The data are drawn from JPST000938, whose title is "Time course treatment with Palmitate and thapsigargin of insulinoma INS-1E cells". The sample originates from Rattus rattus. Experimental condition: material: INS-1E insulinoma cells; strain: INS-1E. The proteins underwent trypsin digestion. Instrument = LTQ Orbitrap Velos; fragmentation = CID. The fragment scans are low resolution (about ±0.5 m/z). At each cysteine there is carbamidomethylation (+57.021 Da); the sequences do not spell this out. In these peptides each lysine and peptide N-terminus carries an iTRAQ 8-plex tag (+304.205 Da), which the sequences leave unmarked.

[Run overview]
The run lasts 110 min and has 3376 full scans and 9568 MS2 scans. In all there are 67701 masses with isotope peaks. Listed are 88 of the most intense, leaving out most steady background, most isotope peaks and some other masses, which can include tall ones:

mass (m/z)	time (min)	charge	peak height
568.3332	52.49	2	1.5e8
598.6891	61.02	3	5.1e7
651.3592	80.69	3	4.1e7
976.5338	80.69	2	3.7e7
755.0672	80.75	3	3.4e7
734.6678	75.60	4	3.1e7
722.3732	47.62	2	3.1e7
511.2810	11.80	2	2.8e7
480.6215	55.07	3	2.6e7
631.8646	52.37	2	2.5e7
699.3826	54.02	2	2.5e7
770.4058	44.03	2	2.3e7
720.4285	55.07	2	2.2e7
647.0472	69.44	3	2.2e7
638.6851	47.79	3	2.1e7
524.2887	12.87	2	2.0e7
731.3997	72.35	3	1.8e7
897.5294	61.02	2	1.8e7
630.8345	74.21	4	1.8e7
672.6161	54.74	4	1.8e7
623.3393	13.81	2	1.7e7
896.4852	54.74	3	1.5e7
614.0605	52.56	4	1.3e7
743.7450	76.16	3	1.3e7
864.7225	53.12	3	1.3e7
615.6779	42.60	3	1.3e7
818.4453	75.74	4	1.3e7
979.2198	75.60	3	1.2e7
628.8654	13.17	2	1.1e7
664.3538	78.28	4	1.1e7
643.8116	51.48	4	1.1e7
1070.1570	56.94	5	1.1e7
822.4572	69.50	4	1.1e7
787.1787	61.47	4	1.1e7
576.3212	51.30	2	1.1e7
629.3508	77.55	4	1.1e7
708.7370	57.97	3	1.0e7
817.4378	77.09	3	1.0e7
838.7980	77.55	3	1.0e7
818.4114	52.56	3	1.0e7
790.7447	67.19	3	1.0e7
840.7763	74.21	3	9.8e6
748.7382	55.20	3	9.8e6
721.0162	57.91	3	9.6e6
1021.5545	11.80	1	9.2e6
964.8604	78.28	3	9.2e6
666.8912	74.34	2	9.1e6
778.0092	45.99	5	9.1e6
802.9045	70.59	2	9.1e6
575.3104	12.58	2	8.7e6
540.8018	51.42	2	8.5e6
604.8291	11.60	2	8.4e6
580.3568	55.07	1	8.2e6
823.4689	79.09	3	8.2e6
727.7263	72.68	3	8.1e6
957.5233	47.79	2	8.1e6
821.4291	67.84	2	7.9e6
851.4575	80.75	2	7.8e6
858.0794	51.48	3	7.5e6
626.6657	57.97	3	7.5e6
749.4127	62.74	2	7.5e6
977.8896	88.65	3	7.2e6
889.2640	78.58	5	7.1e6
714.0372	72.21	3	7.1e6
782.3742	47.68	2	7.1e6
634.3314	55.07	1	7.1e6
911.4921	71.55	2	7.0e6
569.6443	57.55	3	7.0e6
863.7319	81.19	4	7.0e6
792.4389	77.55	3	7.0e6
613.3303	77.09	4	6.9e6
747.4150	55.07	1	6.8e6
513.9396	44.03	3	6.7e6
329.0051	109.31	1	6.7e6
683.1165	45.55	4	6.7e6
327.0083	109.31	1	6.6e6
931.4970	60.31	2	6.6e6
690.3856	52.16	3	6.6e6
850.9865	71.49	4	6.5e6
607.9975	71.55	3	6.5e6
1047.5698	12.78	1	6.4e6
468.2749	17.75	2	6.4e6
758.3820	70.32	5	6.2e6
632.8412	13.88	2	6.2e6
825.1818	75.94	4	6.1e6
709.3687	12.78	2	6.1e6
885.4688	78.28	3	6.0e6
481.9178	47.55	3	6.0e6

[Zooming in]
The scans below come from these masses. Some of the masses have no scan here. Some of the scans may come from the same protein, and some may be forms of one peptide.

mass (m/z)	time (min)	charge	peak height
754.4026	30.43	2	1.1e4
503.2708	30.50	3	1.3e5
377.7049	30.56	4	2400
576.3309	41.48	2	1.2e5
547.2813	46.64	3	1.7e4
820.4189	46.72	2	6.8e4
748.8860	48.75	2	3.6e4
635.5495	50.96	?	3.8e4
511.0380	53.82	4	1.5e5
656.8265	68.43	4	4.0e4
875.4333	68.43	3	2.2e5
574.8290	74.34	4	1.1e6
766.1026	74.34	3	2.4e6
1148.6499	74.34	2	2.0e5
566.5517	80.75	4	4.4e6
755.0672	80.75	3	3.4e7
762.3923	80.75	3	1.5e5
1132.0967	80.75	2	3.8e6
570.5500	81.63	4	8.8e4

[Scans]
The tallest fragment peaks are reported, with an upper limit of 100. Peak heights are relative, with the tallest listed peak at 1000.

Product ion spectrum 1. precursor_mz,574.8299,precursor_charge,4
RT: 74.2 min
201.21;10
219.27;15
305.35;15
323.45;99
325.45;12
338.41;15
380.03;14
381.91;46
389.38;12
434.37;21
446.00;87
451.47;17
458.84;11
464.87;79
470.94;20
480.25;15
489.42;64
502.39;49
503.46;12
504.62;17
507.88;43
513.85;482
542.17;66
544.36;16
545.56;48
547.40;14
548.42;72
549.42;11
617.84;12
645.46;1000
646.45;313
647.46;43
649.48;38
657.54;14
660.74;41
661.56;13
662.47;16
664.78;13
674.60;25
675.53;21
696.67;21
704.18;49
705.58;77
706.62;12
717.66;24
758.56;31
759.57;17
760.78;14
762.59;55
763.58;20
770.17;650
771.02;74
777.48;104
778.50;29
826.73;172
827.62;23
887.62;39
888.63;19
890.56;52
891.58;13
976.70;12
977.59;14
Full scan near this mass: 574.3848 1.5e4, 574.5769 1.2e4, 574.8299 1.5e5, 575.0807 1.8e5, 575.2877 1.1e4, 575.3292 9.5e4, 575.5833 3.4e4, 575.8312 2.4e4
Peak assignments:
548.42 y4+
645.46 y5+
323.45 y5++
758.56 y6+
887.62 y7+
660.74 y8++
704.18 y9++
434.37 b1+
777.48 b4+
890.56 b5+
446.00 b5++
705.58 b7++
770.17 b8++
826.73 b9++
549.42 y4+ M+1
646.45 y5+ M+1
759.57 y6+ M+1
778.50 b4+ M+1
888.63 y7+ M+1
891.58 b5+ M+1
Leading candidate: ELDDLSKELPPYLR
Probability: 0.99
Could also be: none
Protein: Ubiquitin/ISG15-conjugating enzyme E2 L6 (Ube2l6, Q4V8J2, Rattus norvegicus)

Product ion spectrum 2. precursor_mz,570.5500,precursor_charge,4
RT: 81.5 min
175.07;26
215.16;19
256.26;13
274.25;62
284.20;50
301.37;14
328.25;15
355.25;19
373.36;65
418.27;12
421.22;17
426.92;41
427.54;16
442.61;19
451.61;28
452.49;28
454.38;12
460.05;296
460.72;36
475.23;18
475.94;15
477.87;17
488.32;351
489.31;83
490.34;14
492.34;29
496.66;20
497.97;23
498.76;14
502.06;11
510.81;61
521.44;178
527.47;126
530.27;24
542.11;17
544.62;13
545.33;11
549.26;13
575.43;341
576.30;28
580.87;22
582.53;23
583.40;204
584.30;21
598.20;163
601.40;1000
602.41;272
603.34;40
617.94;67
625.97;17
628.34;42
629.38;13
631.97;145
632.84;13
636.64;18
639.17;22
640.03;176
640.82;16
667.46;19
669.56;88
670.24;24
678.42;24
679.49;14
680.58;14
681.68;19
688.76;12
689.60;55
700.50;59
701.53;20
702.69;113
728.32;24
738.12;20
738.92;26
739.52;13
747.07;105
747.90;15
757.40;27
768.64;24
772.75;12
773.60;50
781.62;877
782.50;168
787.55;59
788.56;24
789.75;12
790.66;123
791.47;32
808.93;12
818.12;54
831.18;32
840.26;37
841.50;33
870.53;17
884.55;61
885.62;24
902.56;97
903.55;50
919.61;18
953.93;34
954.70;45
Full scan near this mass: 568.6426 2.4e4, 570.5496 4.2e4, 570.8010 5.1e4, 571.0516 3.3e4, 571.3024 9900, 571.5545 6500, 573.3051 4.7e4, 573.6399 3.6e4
Peak assignments: none made
Leading candidate: no reliable match

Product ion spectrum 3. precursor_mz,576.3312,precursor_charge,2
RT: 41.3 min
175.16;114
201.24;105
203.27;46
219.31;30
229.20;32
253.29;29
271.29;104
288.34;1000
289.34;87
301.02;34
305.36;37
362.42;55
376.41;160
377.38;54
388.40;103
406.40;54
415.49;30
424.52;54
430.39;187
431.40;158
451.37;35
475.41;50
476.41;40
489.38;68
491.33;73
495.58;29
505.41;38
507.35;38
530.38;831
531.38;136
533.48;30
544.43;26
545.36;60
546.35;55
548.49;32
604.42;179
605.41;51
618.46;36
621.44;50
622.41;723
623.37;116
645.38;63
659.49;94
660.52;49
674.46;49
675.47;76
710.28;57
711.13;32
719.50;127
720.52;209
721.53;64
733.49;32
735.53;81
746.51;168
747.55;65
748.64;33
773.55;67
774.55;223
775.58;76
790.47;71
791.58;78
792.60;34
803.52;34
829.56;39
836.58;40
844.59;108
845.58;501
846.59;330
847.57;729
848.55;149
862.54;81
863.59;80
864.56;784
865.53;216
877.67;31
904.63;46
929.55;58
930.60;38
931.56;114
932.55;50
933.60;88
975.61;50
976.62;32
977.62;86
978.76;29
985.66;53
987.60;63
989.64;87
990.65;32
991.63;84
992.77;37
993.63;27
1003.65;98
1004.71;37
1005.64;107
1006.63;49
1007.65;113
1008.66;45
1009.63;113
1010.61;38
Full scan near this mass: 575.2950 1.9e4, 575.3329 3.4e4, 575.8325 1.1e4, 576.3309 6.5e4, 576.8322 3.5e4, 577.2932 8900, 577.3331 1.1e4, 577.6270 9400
Peak assignments:
175.16 y1+
288.34 y2+
530.38 y4+
645.38 y5+
746.51 y6+
406.40 b1+
507.35 b2+
622.41 b3+
735.53 b4+
864.56 b5+
977.62 b6+
271.29 y2-NH3+
489.38 b2-H2O+
604.42 b3-H2O+
836.58 a5+
531.38 y4+ M+1
623.37 b3+ M+1
747.55 y6+ M+1
865.53 b5+ M+1
978.76 b6+ M+1
Leading candidate: TTDLEIR
Probability: 0.95
Could also be: none
Protein: Catenin delta-2 (Ctnnd2, O35116, Rattus norvegicus)

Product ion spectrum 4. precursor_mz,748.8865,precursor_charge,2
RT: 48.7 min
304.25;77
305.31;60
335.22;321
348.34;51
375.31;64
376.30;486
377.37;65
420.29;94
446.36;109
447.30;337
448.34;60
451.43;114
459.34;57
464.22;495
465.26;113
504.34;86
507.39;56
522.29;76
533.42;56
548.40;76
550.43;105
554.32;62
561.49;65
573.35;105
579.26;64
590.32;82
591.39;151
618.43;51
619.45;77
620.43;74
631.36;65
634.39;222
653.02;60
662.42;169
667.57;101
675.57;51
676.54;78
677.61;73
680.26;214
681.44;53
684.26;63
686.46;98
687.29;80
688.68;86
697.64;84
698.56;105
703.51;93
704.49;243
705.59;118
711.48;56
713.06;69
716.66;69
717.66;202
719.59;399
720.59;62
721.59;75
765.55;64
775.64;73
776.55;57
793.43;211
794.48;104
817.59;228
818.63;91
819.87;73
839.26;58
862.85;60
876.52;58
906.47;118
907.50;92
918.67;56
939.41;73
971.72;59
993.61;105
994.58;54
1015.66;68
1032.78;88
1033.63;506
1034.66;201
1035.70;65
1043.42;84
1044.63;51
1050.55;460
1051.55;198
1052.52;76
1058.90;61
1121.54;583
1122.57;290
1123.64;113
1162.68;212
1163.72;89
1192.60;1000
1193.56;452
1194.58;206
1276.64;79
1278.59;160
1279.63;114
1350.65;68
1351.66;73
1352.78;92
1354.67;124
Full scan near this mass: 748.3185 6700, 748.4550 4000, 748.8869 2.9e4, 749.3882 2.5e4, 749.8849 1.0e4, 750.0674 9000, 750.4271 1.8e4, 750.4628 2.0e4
Peak assignments:
335.22 y2+
464.22 y3+
579.26 y4+
680.26 y5+
793.43 y6+
906.47 y7+
993.61 y8+
1050.55 y9+
1121.54 y10+
376.30 b1+
447.30 b2+
504.34 b3+
591.39 b4+
704.49 b5+
817.59 b6+
918.67 b7+
1033.63 b8+
1162.68 b9+
573.35 b4-H2O+
686.46 b5-H2O+
1015.66 b8-H2O+
348.34 a1+
377.37 b1+ M+1
448.34 b2+ M+1
465.26 y3+ M+1
681.44 y5+ M+1
705.59 b5+ M+1
794.48 y6+ M+1
818.63 b6+ M+1
994.58 y8+ M+1
1034.66 b8+ M+1
1051.55 y9+ M+1
1122.57 y10+ M+1
1163.72 b9+ M+1
Leading candidate: AAGSLLTDECR
Probability: 0.99
Could also be: none
Protein: ADP-ribose glycohydrolase MACROD1 (Macrod1, Q8K4G6, Rattus norvegicus)

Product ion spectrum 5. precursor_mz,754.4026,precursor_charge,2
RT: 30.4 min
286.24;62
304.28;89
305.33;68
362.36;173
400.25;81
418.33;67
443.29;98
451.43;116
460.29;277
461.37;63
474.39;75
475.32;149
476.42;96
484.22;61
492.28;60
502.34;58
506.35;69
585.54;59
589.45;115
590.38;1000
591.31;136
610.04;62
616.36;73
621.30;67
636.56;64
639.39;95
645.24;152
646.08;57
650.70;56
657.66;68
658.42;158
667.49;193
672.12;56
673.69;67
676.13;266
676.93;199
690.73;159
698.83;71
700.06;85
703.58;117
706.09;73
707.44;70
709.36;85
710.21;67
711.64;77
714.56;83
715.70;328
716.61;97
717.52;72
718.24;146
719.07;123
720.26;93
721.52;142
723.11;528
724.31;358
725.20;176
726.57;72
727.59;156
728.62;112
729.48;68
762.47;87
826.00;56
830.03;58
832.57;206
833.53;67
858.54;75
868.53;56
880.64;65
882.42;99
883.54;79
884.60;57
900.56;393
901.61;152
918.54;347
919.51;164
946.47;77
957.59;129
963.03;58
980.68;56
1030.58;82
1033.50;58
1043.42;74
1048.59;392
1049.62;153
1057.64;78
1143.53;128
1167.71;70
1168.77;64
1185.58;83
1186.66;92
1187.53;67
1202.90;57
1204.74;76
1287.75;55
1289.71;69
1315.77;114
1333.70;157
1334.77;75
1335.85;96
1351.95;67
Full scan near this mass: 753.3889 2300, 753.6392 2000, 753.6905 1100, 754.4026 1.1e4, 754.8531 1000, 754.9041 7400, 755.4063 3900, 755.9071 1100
Peak assignments:
304.28 y2+
460.29 y3+
918.54 y7+
1033.50 y8+
362.36 b1+
475.32 b2+
590.38 b3+
703.58 b4+
832.57 b5+
1048.59 b7+
1204.74 b8+
1333.70 b9+
667.49 b9++
286.24 y2-H2O+
443.29 y3-NH3+
1030.58 b7-H2O+
1186.66 b8-H2O+
1315.77 b9-H2O+
461.37 y3+ M+1
591.31 b3+ M+1
833.53 b5+ M+1
919.51 y7+ M+1
1049.62 b7+ M+1
1187.53 b8-H2O+ M+1
1334.77 b9+ M+1
Leading candidate: GLDLETDRER
Probability: 0.99
Could also be: none
Protein: RNA helicase (Mov10, A6K3P8, Rattus norvegicus)

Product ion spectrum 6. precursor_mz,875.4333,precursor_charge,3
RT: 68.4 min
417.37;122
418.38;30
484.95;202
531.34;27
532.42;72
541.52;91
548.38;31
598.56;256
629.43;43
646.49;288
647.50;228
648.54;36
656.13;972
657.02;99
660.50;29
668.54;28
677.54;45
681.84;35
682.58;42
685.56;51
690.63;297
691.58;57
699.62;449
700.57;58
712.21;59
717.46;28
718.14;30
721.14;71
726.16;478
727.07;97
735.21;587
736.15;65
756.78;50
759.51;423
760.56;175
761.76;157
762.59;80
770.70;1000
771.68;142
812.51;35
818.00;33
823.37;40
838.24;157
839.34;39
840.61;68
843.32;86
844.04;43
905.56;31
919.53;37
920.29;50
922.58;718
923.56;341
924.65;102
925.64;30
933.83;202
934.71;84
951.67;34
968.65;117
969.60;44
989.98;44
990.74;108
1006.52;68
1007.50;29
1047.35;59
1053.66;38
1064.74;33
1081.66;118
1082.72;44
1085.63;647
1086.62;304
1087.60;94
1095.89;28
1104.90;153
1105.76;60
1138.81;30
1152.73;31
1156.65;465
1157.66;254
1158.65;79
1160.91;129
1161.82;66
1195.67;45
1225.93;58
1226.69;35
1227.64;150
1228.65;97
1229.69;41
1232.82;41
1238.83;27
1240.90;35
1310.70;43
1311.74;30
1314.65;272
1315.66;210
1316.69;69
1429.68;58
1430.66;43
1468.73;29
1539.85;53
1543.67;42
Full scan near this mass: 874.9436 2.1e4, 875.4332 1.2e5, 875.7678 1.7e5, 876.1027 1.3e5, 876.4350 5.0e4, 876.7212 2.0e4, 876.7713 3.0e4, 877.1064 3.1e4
Peak assignments:
417.37 y3+
532.42 y4+
646.49 y5+
759.51 y6+
922.58 y7+
1085.63 y8+
1156.65 y9+
1227.64 y10+
1314.65 y11+
1429.68 y12+
548.38 b2+
677.54 b3+
840.61 b4+
968.65 b5+
484.95 b5++
1081.66 b6+
541.52 b6++
1195.67 b7+
598.56 b7++
1310.70 b8+
656.13 b8++
699.62 b9++
1468.73 b10+
735.21 b10++
1539.85 b11+
770.70 b11++
933.83 b13++
1104.90 b16++
905.56 y7-NH3+
660.50 b3-NH3+
690.63 b9-H2O++
726.16 b10-H2O++
418.38 y3+ M+1
760.56 y6+ M+1
923.56 y7+ M+1
969.60 b5+ M+1
1082.72 b6+ M+1
1086.62 y8+ M+1
1157.66 y9+ M+1
1228.65 y10+ M+1
1311.74 b8+ M+1
1315.66 y11+ M+1
1430.66 y12+ M+1
Leading candidate: SREYQLNDSAAYYLNDLER
Probability: 0.99
Could also be: none
Protein: Guanine nucleotide-binding protein G(i) subunit alpha-2 (Gnai2, P04897, Rattus norvegicus)

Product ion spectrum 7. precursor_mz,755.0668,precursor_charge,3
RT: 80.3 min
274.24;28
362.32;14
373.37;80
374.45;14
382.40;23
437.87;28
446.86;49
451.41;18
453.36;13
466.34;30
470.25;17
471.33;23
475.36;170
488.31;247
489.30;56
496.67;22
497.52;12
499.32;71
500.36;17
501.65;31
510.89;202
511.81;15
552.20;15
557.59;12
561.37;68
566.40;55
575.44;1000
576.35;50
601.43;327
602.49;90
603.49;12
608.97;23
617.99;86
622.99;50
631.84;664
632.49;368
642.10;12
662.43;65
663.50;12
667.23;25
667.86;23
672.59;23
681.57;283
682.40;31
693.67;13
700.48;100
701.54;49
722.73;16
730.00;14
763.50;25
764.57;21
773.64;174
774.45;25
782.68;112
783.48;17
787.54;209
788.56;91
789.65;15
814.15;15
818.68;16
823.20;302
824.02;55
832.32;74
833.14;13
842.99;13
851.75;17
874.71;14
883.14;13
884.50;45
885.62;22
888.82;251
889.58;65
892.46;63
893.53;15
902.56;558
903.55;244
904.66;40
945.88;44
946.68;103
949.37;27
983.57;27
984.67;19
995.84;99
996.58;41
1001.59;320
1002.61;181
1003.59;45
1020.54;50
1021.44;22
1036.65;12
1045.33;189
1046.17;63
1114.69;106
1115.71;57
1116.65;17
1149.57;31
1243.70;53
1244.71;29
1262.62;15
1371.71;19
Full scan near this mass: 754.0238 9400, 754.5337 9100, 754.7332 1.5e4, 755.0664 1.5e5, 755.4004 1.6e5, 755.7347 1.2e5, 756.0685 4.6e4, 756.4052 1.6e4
Peak assignments:
274.24 y2+
373.37 y3+
488.31 y4+
601.43 y5+
700.48 y6+
787.54 y7+
902.56 y8+
1001.59 y9+
1114.69 y10+
1243.70 y11+
499.32 b2+
662.43 b3+
763.50 b4+
382.40 b4++
892.46 b5+
446.86 b5++
949.37 b6+
475.36 b6++
1020.54 b7+
510.89 b7++
1149.57 b8+
575.44 b8++
631.84 b9++
681.57 b10++
782.68 b12++
888.82 b14++
995.84 b16++
1045.33 b17++
884.50 y8-H2O+
983.57 y9-H2O+
773.64 b12-H2O++
823.20 b13-H2O++
374.45 y3+ M+1
489.30 y4+ M+1
500.36 b2+ M+1
602.49 y5+ M+1
663.50 b3+ M+1
701.54 y6+ M+1
788.56 y7+ M+1
885.62 y8-H2O+ M+1
893.53 b5+ M+1
903.55 y8+ M+1
984.67 y9-H2O+ M+1
1002.61 y9+ M+1
1021.44 b7+ M+1
1115.71 y10+ M+1
Leading candidate: GHYTEGAELVDSVLDVVR
Probability: 0.99
Could also be: none
Protein: Tubulin beta-4B chain (Tubb4b, Q6P9T8, Rattus norvegicus) (or a close relative)

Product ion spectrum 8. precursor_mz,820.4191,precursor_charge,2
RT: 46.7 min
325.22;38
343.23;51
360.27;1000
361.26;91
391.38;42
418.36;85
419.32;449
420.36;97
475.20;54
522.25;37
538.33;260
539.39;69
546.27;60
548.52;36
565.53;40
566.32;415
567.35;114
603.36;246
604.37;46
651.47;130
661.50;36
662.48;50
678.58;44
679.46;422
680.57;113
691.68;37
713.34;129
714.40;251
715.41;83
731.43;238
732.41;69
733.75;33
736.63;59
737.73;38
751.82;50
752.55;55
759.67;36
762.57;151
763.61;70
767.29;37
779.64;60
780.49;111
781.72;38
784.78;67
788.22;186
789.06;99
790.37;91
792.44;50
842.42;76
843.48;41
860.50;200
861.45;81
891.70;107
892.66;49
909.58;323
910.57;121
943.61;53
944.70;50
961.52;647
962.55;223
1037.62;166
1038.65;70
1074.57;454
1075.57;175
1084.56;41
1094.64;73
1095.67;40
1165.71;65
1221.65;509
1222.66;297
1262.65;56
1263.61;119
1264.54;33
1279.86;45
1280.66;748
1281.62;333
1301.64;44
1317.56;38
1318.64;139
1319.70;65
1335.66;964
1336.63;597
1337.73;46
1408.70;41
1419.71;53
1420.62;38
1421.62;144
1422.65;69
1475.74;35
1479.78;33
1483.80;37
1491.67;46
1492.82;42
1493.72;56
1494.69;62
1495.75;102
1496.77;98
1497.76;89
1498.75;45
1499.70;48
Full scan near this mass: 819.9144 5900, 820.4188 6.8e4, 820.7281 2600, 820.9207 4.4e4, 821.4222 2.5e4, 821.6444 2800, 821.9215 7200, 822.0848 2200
Peak assignments:
360.27 y4+
475.20 y5+
546.27 y6+
603.36 y7+
731.43 y8+
860.50 y9+
961.52 y10+
1074.57 y11+
1221.65 y12+
419.32 b1+
566.32 b2+
679.46 b3+
780.49 b4+
909.58 b5+
1037.62 b6+
1094.64 b7+
1165.71 b8+
1280.66 b9+
1337.73 b10+
1408.70 b11+
343.23 y4-NH3+
713.34 y8-H2O+
714.40 y8-NH3+
842.42 y9-H2O+
548.52 b2-H2O+
661.50 b3-H2O+
662.48 b3-NH3+
762.57 b4-H2O+
1262.65 b9-H2O+
1263.61 b9-NH3+
391.38 a1+
651.47 a3+
752.55 a4+
361.26 y4+ M+1
420.36 b1+ M+1
567.35 b2+ M+1
604.37 y7+ M+1
680.57 b3+ M+1
715.41 y8-NH3+ M+1
732.41 y8+ M+1
861.45 y9+ M+1
910.57 b5+ M+1
962.55 y10+ M+1
1038.65 b6+ M+1
1075.57 y11+ M+1
1095.67 b7+ M+1
1222.66 y12+ M+1
1264.54 b9-NH3+ M+1
1281.62 b9+ M+1
Leading candidate: NFLTEQGADGAGR
Probability: 0.99
Could also be: none
Protein: Neurogenic differentiation factor 2 (Neurod2, Q63689, Rattus norvegicus)

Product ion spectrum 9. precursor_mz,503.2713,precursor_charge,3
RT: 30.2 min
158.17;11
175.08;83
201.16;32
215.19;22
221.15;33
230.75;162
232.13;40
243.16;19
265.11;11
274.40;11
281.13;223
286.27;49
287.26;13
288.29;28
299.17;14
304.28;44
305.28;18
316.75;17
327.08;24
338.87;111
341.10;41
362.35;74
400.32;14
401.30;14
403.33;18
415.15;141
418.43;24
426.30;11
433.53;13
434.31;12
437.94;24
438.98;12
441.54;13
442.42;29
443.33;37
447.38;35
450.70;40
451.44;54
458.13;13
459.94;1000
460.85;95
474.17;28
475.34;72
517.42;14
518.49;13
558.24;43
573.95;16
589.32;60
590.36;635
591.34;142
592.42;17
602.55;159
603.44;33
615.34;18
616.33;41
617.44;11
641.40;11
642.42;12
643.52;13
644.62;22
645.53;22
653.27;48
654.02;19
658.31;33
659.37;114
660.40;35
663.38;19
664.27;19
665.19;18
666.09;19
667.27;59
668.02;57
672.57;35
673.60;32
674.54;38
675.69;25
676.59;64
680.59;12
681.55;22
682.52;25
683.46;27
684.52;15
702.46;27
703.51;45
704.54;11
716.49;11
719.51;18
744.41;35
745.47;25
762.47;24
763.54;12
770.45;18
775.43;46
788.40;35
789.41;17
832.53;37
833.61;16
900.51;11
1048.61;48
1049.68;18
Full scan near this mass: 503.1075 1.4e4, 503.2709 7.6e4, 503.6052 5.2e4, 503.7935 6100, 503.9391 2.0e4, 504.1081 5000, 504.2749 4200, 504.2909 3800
Same neutral mass as scan 5, in a different charge state and at about the same time. Shared peaks include that scan's b1+, b2+, b3+, b4+, b5+, b7+ and y2+.
Peak assignments:
175.08 y1+
304.28 y2+
230.75 y3++
676.59 y5+
338.87 y5++
459.94 y7++
362.35 b1+
475.34 b2+
590.36 b3+
703.51 b4+
832.53 b5+
1048.61 b7+
602.55 b8++
286.27 y2-H2O+
443.33 y3-NH3+
447.38 a2+
591.34 b3+ M+1
704.54 b4+ M+1
833.61 b5+ M+1
1049.68 b7+ M+1
Leading candidate: GLDLETDRER
Probability: 0.99
Could also be: none
Protein: RNA helicase (Mov10, A6K3P8, Rattus norvegicus)

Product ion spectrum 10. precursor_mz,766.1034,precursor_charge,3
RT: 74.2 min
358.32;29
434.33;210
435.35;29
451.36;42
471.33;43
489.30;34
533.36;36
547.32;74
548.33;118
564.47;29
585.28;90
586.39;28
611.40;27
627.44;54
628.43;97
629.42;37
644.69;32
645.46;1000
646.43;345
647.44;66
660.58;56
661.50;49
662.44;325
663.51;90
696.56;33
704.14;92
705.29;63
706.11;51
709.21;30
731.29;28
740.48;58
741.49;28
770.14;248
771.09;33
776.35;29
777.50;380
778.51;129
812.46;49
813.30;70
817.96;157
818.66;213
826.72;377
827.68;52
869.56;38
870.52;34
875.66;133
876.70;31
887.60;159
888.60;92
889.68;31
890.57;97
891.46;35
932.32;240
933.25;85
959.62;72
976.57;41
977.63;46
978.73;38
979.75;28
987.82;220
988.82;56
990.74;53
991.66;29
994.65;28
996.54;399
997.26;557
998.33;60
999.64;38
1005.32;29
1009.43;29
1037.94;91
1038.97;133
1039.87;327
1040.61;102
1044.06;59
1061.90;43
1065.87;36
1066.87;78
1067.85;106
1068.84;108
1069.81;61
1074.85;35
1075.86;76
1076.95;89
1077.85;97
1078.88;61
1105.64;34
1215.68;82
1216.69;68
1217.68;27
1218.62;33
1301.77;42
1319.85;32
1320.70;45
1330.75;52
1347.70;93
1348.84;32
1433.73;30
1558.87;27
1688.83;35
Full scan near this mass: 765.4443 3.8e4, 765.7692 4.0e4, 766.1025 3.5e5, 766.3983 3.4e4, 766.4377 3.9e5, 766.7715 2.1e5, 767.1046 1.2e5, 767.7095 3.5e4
The same neutral mass as scan 1, in a different charge state and at about the same time. Recurring here: that scan's b5+, b8++, b9++, y4+, y5+, y7+, y8++ and y9++.
Peak assignments:
451.36 y3+
548.33 y4+
645.46 y5+
887.60 y7+
1319.85 y8+
660.58 y8++
704.14 y9++
932.32 y13++
434.33 b1+
547.32 b2+
662.44 b3+
777.50 b4+
890.57 b5+
977.63 b6+
770.14 b8++
826.72 b9++
1005.32 b12++
627.44 y5-H2O+
628.43 y5-NH3+
740.48 y6-H2O+
869.56 y7-H2O+
959.62 b6-H2O+
996.54 b12-H2O++ or b12-NH3++
629.42 y5-NH3+ M+1
646.43 y5+ M+1
663.51 b3+ M+1
778.51 b4+ M+1
888.60 y7+ M+1
891.46 b5+ M+1
Leading candidate: ELDDLSKELPPYLR
Probability: 0.99
Could also be: none
Protein: Ubiquitin/ISG15-conjugating enzyme E2 L6 (Ube2l6, Q4V8J2, Rattus norvegicus)

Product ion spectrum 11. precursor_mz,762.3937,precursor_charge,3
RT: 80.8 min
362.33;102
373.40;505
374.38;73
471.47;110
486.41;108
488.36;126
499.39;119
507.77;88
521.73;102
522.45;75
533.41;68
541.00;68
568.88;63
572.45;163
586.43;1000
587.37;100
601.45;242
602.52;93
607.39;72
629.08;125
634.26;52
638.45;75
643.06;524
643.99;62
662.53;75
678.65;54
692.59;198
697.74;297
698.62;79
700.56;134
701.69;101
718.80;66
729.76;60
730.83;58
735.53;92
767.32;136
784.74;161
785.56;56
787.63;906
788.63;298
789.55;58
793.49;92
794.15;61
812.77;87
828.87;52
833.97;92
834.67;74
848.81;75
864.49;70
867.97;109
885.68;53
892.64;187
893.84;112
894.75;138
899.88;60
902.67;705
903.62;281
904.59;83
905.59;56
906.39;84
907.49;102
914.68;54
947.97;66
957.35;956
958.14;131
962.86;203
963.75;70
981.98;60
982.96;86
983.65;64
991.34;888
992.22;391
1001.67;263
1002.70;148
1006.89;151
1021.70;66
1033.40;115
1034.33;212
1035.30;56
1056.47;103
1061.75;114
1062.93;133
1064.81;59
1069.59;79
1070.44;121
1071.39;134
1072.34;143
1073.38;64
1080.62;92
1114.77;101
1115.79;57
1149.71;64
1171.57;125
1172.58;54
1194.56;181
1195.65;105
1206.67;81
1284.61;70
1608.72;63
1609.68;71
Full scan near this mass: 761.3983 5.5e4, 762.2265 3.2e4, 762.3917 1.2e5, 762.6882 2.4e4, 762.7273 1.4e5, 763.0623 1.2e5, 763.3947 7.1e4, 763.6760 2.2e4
Peak assignments: none made
Leading candidate: unassigned

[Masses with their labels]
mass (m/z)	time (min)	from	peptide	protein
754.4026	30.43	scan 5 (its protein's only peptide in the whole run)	GLDLETDRER	Mov10 (rests on one peptide)
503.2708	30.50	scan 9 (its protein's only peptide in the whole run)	GLDLETDRER	Mov10 (rests on one peptide)
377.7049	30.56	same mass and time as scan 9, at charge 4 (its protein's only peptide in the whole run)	GLDLETDRER	Mov10 (rests on one peptide)
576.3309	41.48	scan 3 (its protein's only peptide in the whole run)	TTDLEIR	Ctnnd2 (rests on one peptide)
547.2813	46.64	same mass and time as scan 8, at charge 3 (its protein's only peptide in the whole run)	NFLTEQGADGAGR	Neurod2 (rests on one peptide)
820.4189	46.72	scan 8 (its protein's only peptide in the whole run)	NFLTEQGADGAGR	Neurod2 (rests on one peptide)
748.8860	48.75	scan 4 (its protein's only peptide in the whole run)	AAGSLLTDECR	Macrod1 (rests on one peptide)
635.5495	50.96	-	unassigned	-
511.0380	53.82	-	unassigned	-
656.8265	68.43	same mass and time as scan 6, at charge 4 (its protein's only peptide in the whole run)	SREYQLNDSAAYYLNDLER	Gnai2 (rests on one peptide)
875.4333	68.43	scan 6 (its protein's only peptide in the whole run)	SREYQLNDSAAYYLNDLER	Gnai2 (rests on one peptide)
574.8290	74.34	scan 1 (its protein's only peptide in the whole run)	ELDDLSKELPPYLR	Ube2l6 (rests on one peptide)
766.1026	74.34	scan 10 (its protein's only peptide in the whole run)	ELDDLSKELPPYLR	Ube2l6 (rests on one peptide)
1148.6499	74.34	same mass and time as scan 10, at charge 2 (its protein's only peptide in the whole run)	ELDDLSKELPPYLR	Ube2l6 (rests on one peptide)
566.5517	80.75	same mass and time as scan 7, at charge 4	GHYTEGAELVDSVLDVVR	Tubb4b (or a close relative)
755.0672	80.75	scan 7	GHYTEGAELVDSVLDVVR	Tubb4b (or a close relative)
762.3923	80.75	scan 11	unassigned	-
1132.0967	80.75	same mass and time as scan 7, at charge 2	GHYTEGAELVDSVLDVVR	Tubb4b (or a close relative)
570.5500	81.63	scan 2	unassigned	-